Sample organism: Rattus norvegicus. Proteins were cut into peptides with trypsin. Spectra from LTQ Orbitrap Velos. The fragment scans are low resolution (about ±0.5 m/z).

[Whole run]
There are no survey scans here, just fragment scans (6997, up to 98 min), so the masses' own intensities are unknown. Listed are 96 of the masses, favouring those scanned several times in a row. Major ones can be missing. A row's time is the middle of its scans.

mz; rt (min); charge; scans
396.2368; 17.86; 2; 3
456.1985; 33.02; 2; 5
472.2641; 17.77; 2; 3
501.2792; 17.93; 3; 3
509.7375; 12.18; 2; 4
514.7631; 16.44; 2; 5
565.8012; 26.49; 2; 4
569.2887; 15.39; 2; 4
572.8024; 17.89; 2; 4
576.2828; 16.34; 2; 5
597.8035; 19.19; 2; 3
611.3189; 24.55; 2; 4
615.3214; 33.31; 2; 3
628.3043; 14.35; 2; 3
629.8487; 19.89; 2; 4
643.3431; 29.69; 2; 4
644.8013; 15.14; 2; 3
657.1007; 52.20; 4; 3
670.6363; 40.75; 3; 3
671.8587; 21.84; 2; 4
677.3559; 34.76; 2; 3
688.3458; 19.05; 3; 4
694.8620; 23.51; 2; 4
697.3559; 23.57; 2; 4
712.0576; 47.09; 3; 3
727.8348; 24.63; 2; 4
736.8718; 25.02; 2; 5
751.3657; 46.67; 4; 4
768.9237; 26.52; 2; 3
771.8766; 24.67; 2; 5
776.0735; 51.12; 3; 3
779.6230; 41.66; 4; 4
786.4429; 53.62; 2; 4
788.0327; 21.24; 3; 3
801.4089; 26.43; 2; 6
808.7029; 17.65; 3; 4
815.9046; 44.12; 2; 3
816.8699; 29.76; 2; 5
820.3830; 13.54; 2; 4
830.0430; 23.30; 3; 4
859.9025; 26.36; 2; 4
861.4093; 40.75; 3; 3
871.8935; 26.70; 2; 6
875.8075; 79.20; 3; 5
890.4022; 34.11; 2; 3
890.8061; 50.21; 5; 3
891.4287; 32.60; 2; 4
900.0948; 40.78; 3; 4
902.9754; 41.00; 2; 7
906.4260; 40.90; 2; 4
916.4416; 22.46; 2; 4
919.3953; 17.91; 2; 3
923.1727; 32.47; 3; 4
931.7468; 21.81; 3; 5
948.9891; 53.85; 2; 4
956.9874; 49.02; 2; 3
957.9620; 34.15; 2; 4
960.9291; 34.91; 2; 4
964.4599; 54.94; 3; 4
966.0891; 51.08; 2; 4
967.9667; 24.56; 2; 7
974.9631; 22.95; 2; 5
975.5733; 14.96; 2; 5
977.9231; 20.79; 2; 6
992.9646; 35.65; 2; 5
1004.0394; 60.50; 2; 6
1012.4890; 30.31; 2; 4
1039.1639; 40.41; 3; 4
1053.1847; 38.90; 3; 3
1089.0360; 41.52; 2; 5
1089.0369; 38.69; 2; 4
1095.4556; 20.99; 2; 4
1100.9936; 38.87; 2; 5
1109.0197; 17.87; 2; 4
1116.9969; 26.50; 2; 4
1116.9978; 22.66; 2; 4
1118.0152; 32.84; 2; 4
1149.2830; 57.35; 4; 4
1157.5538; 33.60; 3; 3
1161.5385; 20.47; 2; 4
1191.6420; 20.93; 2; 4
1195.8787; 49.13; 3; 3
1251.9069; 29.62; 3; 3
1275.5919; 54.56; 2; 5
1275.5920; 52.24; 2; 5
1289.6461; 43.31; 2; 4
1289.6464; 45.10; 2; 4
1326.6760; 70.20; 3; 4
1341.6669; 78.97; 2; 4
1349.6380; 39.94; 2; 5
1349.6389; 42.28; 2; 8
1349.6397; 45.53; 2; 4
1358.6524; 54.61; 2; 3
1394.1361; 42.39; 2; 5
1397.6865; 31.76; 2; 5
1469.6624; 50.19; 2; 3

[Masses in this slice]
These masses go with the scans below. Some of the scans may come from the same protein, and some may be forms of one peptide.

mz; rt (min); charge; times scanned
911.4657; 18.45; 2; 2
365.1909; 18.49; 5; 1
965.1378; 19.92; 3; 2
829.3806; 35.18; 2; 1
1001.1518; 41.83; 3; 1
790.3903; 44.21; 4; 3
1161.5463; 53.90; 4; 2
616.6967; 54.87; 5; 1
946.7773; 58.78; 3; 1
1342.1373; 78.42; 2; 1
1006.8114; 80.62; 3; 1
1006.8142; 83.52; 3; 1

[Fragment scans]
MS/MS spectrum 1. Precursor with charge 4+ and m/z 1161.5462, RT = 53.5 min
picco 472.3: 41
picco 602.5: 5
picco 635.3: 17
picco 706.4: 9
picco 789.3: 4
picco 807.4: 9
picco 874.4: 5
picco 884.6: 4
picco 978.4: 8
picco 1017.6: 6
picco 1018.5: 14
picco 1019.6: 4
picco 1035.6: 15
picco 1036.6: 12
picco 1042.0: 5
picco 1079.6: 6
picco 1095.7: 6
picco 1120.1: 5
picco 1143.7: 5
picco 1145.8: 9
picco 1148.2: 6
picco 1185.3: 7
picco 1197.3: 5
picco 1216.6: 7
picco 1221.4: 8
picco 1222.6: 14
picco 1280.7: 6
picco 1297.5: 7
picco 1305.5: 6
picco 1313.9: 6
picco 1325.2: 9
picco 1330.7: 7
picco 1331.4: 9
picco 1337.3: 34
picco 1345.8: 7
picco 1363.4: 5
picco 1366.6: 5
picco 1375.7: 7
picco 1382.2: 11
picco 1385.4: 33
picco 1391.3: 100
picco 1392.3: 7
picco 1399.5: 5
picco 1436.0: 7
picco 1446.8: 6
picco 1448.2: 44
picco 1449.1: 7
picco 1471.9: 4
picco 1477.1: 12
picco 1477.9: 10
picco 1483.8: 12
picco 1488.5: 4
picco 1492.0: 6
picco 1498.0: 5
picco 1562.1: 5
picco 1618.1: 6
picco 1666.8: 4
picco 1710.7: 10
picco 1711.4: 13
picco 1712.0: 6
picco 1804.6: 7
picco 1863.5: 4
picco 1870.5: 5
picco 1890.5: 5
First choice: unidentified

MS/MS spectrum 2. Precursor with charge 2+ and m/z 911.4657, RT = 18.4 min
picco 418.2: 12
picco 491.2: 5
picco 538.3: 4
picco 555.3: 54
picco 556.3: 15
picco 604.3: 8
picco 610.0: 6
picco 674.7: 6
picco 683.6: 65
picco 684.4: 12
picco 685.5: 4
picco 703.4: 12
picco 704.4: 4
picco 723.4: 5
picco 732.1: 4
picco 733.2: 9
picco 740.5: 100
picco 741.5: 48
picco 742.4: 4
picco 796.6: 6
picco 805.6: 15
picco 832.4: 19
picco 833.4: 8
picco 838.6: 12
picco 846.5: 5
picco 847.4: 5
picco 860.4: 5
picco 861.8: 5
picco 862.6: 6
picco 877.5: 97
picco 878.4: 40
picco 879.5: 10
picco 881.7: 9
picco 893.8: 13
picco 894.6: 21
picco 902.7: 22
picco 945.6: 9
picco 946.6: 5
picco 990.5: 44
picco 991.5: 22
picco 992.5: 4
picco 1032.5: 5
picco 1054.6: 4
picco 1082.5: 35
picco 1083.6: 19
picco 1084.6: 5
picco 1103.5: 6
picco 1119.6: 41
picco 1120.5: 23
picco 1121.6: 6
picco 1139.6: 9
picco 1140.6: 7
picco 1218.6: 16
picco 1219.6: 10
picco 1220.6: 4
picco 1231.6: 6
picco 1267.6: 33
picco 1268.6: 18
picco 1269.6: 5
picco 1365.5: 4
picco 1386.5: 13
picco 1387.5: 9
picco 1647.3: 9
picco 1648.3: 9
First choice: VLEDFVEIHGKHNER
Probability correct: 99%
What each peak is:
y3	418.2
y4-NH3	538.3
y4	555.3
y4 isotope	556.3
b5	604.3
y10²⁺	610.0
y11²⁺ or y5	683.6
b6	703.4
b6 isotope	704.4
y6-NH3	723.4
y6	740.5
y6 isotope	741.5
y13²⁺	805.6
b7	832.4
b7 isotope	833.4
y7-NH3	860.4
y7	877.5
y7 isotope	878.4
prec-H2O²⁺	902.7
b8	945.6
b8 isotope	946.6
y8	990.5
y8 isotope	991.5
a9	1054.6
b9	1082.5
b9 isotope	1083.6
y9	1119.6
y9 isotope	1120.5
b10	1139.6
b10 isotope	1140.6
y10	1218.6
y10 isotope	1219.6
b11	1267.6
b11 isotope	1268.6

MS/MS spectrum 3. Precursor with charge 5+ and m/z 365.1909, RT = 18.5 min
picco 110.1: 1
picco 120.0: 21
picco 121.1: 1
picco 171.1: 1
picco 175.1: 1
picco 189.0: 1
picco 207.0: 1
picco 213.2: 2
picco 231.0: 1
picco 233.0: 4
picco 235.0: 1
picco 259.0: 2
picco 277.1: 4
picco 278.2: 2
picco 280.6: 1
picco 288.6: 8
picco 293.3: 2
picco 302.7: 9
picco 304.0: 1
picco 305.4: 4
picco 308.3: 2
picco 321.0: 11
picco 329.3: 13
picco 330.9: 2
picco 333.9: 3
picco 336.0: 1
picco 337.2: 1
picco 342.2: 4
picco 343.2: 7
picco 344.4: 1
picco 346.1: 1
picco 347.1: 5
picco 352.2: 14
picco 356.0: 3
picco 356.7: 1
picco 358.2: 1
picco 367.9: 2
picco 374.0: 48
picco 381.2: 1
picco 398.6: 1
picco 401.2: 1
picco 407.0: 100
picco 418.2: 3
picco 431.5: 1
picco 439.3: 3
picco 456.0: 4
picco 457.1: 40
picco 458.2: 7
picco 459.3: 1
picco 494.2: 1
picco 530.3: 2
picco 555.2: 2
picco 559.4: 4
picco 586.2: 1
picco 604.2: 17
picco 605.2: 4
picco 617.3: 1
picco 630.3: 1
First choice: VLEDFVEIHGKHNER
Probability correct: 99%
What each peak is:
immonium F	120.0
b2	213.2
b5²⁺	302.7
b3	342.2
b6²⁺	352.2
y9³⁺	374.0
y10³⁺	407.0
y3	418.2
b4	457.1
b4 isotope	458.2
b5	604.2
b5 isotope	605.2

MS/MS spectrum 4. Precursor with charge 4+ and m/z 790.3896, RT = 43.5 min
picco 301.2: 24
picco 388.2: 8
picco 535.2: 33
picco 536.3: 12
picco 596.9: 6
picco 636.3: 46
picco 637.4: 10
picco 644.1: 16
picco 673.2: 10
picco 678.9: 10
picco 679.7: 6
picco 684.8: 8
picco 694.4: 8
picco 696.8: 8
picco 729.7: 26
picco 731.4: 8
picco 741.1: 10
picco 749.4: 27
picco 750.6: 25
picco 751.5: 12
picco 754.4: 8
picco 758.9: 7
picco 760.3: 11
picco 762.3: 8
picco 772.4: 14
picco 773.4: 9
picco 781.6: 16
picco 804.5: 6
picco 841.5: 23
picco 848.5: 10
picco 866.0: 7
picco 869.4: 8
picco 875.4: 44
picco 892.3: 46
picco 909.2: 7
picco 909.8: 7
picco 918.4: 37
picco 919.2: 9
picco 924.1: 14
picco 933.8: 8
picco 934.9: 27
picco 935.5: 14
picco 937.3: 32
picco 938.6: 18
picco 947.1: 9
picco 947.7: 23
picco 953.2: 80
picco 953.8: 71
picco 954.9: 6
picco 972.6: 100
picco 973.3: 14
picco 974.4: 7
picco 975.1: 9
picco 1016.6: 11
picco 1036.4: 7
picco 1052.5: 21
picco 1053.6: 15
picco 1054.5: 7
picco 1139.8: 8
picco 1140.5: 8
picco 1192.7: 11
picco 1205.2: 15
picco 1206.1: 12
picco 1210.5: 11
First choice: RYRLPSNVDQSALSC[+57.0215]SLSADGMLTFSGPK with an M+1 precursor
Probability correct: 75%
Other contenders: RYRLPSN[+0.9840]VDQSALSC[+57.0215]SLSADGMLTFSGPK, probability 5%; other, probability 20%
Either deamidation, or the instrument picked a heavier isotope.
What each peak is, assuming the first:
y3	301.2
y4	388.2
y5	535.2
y5 isotope	536.3
y6	636.3
y6 isotope	637.4
b12²⁺	694.4
y7-H2O	731.4
y7	749.4
b21³⁺	760.3
b23³⁺	841.5
b24³⁺	875.4
b16²⁺	918.4
y9	937.3
b26³⁺	953.2
y10	1052.5
b21²⁺	1139.8
b22²⁺	1205.2
y12	1210.5

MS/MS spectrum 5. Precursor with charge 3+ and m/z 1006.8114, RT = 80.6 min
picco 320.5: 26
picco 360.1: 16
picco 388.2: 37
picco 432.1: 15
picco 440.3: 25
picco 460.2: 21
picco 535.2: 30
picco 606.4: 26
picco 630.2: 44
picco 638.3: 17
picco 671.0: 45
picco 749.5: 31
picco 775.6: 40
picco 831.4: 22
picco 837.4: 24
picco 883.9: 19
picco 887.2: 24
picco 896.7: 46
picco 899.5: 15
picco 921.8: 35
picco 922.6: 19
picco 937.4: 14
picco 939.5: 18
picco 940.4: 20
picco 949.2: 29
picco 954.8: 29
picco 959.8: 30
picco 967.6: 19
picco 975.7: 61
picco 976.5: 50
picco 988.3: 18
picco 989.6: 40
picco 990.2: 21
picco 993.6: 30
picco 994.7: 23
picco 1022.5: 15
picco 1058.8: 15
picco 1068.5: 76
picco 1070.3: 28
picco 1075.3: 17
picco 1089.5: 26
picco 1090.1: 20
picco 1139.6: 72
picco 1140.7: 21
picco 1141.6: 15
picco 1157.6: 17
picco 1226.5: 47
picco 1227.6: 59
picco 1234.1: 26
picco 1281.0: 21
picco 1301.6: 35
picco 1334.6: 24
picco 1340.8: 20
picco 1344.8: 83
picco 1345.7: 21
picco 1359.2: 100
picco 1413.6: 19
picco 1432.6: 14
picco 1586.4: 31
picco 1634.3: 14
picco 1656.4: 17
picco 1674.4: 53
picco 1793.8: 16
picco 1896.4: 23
First choice: YRLPSN[+0.9840]VDQSALSC[+57.0215]SLSADGM[+15.9949]LTFSGPK
Probability correct: 55%
Other contenders: YR[+0.9840]LPSNVDQSALSC[+57.0215]SLSADGM[+15.9949]LTFSGPK, probability 20%; YRLPSNVDQ[+0.9840]SALSC[+57.0215]SLSADGM[+15.9949]LTFSGPK, probability 5%; other, probability 20%
Same sequence; the site is what is uncertain.
What each peak is, assuming the first:
y4	388.2
y5	535.2
y7	749.5
b7	831.4
y16²⁺	837.4
y8 or b16²⁺	896.7
b17²⁺	940.4
b18²⁺	975.7
y10	1068.5
y11	1139.6
y11 isotope	1140.7
y12	1226.5
b13	1432.6

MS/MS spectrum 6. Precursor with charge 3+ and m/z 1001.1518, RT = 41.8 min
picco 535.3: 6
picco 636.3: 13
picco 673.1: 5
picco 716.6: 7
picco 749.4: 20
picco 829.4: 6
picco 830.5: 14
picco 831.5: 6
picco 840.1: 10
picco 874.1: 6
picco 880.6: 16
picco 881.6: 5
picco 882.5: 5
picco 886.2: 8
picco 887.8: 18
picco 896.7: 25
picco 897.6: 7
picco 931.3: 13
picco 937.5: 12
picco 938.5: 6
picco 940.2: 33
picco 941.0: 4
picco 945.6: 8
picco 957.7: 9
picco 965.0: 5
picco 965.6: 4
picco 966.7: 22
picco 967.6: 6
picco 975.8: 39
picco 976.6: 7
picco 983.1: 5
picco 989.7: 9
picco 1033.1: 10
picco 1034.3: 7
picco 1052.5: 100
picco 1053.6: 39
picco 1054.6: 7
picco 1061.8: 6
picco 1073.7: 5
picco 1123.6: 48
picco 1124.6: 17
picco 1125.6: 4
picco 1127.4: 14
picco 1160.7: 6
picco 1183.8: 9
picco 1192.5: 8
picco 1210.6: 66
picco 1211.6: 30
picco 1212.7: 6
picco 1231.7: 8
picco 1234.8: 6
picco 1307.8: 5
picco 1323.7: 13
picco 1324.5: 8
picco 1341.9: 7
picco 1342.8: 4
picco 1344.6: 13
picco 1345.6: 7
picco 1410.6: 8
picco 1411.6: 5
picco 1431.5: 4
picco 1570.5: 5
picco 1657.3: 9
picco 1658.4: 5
First choice: YRLPSNVDQSALSC[+57.0215]SLSADGMLTFSGPK
Probability correct: 99%
What each peak is:
y5	535.3
y6	636.3
b12²⁺	673.1
y7	749.4
y16²⁺	829.4
b7	830.5
b7 isotope	831.5
b15²⁺	840.1
y8	880.6
y8 isotope	881.6
y17²⁺	886.2
b16-H2O²⁺ or b16-NH3²⁺	887.8
b16²⁺	896.7
b17-H2O²⁺ or b17-NH3²⁺	931.3
y9	937.5
y9 isotope	938.5
b17²⁺	940.2
b8	945.6
y19²⁺	965.0
b18-H2O²⁺	966.7
b18²⁺	975.8
b19²⁺	1033.1
y10	1052.5
y10 isotope	1053.6
b9	1073.7
y11	1123.6
y11 isotope	1124.6
b10	1160.7
b22²⁺	1183.8
y12-H2O	1192.5
y12	1210.6
y12 isotope	1211.6
b11	1231.7
b24²⁺	1307.8
y13	1323.7
y13 isotope	1324.5
b12	1344.6
b12 isotope	1345.6

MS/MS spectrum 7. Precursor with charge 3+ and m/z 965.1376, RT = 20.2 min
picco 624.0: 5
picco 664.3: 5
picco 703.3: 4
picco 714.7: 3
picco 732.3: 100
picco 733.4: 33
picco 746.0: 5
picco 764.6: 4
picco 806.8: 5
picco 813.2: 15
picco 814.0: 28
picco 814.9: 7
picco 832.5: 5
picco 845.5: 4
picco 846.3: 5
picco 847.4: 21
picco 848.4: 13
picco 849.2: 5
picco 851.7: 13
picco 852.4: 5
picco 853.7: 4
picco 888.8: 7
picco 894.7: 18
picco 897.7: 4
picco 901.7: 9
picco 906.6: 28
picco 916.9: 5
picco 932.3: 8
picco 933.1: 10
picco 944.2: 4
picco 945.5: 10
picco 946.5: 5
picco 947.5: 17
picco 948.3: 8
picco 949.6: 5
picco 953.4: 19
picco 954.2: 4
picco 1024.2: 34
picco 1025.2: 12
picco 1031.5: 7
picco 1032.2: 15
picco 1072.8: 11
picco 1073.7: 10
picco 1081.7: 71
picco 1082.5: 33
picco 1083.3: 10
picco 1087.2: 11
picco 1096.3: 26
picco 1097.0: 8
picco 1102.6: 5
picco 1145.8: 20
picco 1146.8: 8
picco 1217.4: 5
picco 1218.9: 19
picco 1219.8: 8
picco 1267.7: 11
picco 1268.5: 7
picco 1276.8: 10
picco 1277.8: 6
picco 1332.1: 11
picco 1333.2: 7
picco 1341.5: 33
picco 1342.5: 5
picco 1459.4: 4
Compared with scan 2, this peptide measures about 1071.47 Da heavier. The peaks in common include that scan's b6, b7, b8 and b11. Moved by the same mass, divided by the ion's charge: scan 2's y10²⁺ to 1145.8 (y19²⁺ here), y13²⁺ to 1341.5 (y22²⁺ here).
First choice: VLEDFVEIHGKHNERQDDHGYISR
Probability correct: 99%
What each peak is:
b6	703.3
y6	732.3
y6 isotope	733.4
y20³⁺	813.2
y13²⁺	814.0
b7	832.5
y7	847.4
y7 isotope	848.4
y21³⁺	851.7
y22³⁺	894.7
y15²⁺	906.6
y23³⁺	932.3
b8	945.5
b8 isotope	946.5
b17²⁺	1024.2
y17²⁺	1031.5
b18-H2O²⁺	1072.8
b18²⁺	1081.7
y18-H2O²⁺	1087.2
y18²⁺	1096.3
y19²⁺	1145.8
b11	1267.7
b11 isotope	1268.5
y21²⁺	1276.8
y22-H2O²⁺	1332.1
y22²⁺	1341.5

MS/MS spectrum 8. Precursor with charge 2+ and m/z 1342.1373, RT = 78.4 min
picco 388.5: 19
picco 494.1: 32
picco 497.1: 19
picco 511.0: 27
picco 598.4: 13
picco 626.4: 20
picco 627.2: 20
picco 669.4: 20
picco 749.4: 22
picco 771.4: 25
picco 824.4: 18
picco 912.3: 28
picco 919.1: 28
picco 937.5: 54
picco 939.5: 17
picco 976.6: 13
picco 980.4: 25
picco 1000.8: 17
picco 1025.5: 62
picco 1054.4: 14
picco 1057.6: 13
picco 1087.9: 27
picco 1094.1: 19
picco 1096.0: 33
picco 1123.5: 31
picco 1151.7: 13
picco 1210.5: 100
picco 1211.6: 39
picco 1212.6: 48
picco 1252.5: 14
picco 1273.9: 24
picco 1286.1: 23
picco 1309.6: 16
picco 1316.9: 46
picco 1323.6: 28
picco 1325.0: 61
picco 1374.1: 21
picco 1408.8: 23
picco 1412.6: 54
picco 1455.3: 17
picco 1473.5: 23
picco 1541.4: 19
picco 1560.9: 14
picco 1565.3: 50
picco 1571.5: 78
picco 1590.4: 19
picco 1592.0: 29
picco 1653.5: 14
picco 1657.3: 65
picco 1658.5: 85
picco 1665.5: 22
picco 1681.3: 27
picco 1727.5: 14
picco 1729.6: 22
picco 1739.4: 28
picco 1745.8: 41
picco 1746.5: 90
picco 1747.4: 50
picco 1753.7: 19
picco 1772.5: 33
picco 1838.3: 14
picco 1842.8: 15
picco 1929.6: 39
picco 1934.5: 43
First choice: none found

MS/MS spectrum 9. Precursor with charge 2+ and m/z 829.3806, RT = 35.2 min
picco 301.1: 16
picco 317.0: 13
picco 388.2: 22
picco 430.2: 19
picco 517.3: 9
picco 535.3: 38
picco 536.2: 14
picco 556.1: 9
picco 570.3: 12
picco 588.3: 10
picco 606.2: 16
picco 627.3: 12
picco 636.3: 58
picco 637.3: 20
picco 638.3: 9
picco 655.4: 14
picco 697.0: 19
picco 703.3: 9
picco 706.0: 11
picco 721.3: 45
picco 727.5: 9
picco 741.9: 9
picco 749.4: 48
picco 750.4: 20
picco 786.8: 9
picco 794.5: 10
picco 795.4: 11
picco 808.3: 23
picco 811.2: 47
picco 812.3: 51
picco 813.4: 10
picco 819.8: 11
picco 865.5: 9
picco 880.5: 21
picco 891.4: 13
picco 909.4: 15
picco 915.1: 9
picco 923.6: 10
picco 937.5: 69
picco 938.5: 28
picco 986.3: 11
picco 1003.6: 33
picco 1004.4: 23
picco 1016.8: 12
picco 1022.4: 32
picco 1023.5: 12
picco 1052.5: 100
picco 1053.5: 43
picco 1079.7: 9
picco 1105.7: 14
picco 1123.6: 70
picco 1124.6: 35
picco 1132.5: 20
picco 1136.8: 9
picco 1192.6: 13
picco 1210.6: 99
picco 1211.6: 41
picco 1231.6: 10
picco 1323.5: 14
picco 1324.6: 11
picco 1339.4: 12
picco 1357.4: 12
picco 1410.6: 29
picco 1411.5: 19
Compared with scan 6, this peptide measures about 1343.69 Da lighter. Shared peaks include scan 6's y6, y7, y8, y9, y10, y11 and y12.
First choice: SC[+57.0215]SLSADGMLTFSGPK
Probability correct: 99%
What each peak is:
y3	301.1
b3-H2O	317.0
y4	388.2
b4-H2O	430.2
b5-H2O or y5-H2O	517.3
y5 or b5	535.3
b6-H2O	588.3
b6	606.2
y6	636.3
y6 isotope	637.3
b7-H2O	703.3
y14²⁺	706.0
b7	721.3
y7	749.4
y7 isotope	750.4
y8	880.5
b9-H2O	891.4
b9	909.4
y9	937.5
y9 isotope	938.5
b10	1022.4
b10 isotope	1023.5
y10	1052.5
y10 isotope	1053.5
y11	1123.6
y11 isotope	1124.6
y12-H2O	1192.6
y12	1210.6
y12 isotope	1211.6
y14	1410.6
y14 isotope	1411.5

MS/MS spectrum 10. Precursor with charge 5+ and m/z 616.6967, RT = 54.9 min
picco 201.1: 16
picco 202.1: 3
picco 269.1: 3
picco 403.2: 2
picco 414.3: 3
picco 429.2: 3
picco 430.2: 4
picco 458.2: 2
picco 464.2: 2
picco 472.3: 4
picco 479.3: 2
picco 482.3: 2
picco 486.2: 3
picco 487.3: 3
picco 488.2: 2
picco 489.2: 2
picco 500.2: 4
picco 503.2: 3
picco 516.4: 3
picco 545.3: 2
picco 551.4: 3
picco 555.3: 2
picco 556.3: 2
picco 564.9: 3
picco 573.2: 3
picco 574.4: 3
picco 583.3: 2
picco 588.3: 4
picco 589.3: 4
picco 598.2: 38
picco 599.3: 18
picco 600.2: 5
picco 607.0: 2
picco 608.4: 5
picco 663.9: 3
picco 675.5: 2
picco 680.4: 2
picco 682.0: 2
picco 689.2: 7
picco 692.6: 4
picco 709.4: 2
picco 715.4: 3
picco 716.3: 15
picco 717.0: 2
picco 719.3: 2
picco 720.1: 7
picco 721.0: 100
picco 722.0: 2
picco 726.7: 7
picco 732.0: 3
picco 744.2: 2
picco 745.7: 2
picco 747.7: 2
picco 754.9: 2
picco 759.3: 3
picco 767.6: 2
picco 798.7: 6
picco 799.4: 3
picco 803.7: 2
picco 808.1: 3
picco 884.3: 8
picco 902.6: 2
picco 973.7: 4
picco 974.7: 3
First choice: TVLDSGISELMTHM[+15.9949]WFVMHQPHAGNPK
Probability correct: 50%
Other contenders: TVLDSGISELM[+15.9949]THMWFVMHQPHAGNPK, probability 25%; TVLDSGISELMTHMWFVM[+15.9949]HQPHAGNPK, probability 20%
Same sequence; the site is what is uncertain.
What each peak is, assuming the first:
b2	201.1
b4	429.2
y5	486.2
b6-H2O	555.3
b6	573.2
y18-H2O³⁺ or y18-NH3³⁺	721.0

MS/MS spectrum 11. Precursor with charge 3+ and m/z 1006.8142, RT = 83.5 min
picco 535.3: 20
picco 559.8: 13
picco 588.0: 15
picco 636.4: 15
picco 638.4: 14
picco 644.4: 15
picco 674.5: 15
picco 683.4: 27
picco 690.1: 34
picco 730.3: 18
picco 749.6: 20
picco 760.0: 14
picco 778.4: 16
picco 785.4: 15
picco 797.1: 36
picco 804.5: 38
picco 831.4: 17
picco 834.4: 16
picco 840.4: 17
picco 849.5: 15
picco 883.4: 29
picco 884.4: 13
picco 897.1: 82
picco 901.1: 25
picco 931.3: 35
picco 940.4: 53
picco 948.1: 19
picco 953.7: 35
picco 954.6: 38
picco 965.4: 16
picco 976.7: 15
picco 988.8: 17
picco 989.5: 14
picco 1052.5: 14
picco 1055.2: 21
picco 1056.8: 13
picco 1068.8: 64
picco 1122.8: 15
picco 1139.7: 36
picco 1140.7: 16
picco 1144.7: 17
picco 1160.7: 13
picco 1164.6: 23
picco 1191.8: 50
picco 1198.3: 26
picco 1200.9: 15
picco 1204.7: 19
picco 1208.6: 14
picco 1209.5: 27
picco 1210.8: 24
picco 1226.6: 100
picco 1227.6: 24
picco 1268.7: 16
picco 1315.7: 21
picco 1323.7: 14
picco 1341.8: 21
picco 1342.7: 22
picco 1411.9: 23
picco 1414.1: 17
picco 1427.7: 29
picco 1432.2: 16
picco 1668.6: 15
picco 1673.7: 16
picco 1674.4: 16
Compared with scan 6, the neutral mass is about 16.99 Da heavier. The peaks in common include scan 6's b15²⁺, b16²⁺, b17²⁺, y5, y6 and y7.
First choice: YRLPSN[+0.9840]VDQSALSC[+57.0215]SLSADGM[+15.9949]LTFSGPK
Probability correct: 55%
Other contenders: YRLPSNVDQ[+0.9840]SALSC[+57.0215]SLSADGM[+15.9949]LTFSGPK, probability 15%; YRLPSNVDQSALSC[+57.0215]SLSADGM[+15.9949]LTFSGPK with an M+1 precursor, probability 10%; YR[+0.9840]LPSNVDQSALSC[+57.0215]SLSADGM[+15.9949]LTFSGPK, probability 10%; other, probability 10%
What each peak is, assuming the first:
y5	535.3
y6	636.4
y7	749.6
b14²⁺	797.1
b15²⁺	840.4
b16²⁺	897.1
b17²⁺	940.4
y9	953.7
y10	1068.8
y11	1139.7
y11 isotope	1140.7
y12	1226.6
y12 isotope	1227.6
y16	1673.7

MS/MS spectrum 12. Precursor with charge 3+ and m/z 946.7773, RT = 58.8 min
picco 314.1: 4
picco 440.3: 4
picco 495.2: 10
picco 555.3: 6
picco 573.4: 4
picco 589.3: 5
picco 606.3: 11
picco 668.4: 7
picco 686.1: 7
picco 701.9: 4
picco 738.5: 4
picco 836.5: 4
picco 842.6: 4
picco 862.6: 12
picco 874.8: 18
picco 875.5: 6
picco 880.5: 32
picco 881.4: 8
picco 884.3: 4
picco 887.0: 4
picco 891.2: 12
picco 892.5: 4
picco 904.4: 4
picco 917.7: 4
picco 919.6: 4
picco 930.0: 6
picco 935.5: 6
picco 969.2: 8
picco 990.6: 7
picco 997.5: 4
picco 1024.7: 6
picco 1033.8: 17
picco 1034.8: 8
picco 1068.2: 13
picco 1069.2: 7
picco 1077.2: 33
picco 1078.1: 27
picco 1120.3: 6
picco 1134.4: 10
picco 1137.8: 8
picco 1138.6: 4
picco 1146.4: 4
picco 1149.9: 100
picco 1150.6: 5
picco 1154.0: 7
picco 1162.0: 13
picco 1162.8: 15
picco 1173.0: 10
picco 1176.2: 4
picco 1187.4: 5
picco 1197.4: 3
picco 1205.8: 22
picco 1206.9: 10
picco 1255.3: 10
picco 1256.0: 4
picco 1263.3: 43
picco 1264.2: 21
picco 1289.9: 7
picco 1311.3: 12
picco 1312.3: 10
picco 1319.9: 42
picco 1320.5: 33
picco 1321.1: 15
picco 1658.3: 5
First choice: TVLDSGISELMTHMWFVMHQPHAGN
Probability correct: 99%
What each peak is:
b3	314.1
y5	495.2
b6-H2O	555.3
b6	573.4
y6-NH3	606.3
b7-H2O	668.4
y23³⁺	880.5
y8	891.2
y16²⁺	969.2
y9	990.6
b10-H2O	997.5
y17²⁺	1033.8
y18-H2O²⁺	1068.2
y18²⁺	1077.2
y10	1137.8
b11	1146.4
y20²⁺	1162.0
b20²⁺	1173.0
y21²⁺	1205.8
y22²⁺	1263.3
b22²⁺	1289.9
y23²⁺	1319.9

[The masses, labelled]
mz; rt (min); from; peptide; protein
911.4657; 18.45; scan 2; VLEDFVEIHGKHNER; Cryaa
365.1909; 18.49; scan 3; VLEDFVEIHGKHNER; Cryaa
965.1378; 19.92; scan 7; VLEDFVEIHGKHNERQDDHGYISR; Cryaa
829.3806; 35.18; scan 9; SC[+57.0215]SLSADGMLTFSGPK; Cryaa
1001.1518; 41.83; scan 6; YRLPSNVDQSALSC[+57.0215]SLSADGMLTFSGPK; Cryaa
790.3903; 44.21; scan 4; RYRLPSNVDQSALSC[+57.0215]SLSADGMLTFSGPK with an M+1 precursor (uncertain); Cryaa, if the peptide is right
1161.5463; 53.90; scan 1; unlabelled; -
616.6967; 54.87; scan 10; TVLDSGISELMTHM[+15.9949]WFVMHQPHAGNPK (site uncertain); Cryaa
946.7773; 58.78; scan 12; TVLDSGISELMTHMWFVMHQPHAGN; Cryaa
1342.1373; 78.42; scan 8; unlabelled; -
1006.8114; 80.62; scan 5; YRLPSN[+0.9840]VDQSALSC[+57.0215]SLSADGM[+15.9949]LTFSGPK (uncertain); Cryaa, if the peptide is right
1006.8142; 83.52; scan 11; YRLPSN[+0.9840]VDQSALSC[+57.0215]SLSADGM[+15.9949]LTFSGPK (modification uncertain); Cryaa

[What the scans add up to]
- Scans 2, 3, 6, 7, 9, 10, 11 and 12: 6 peptides of Alpha-crystallin A chain (Cryaa, P24623). These scans cover residues 55-81, 112-135 and 141-168 of its 196 residues. Scans 4 and 5 may belong here too.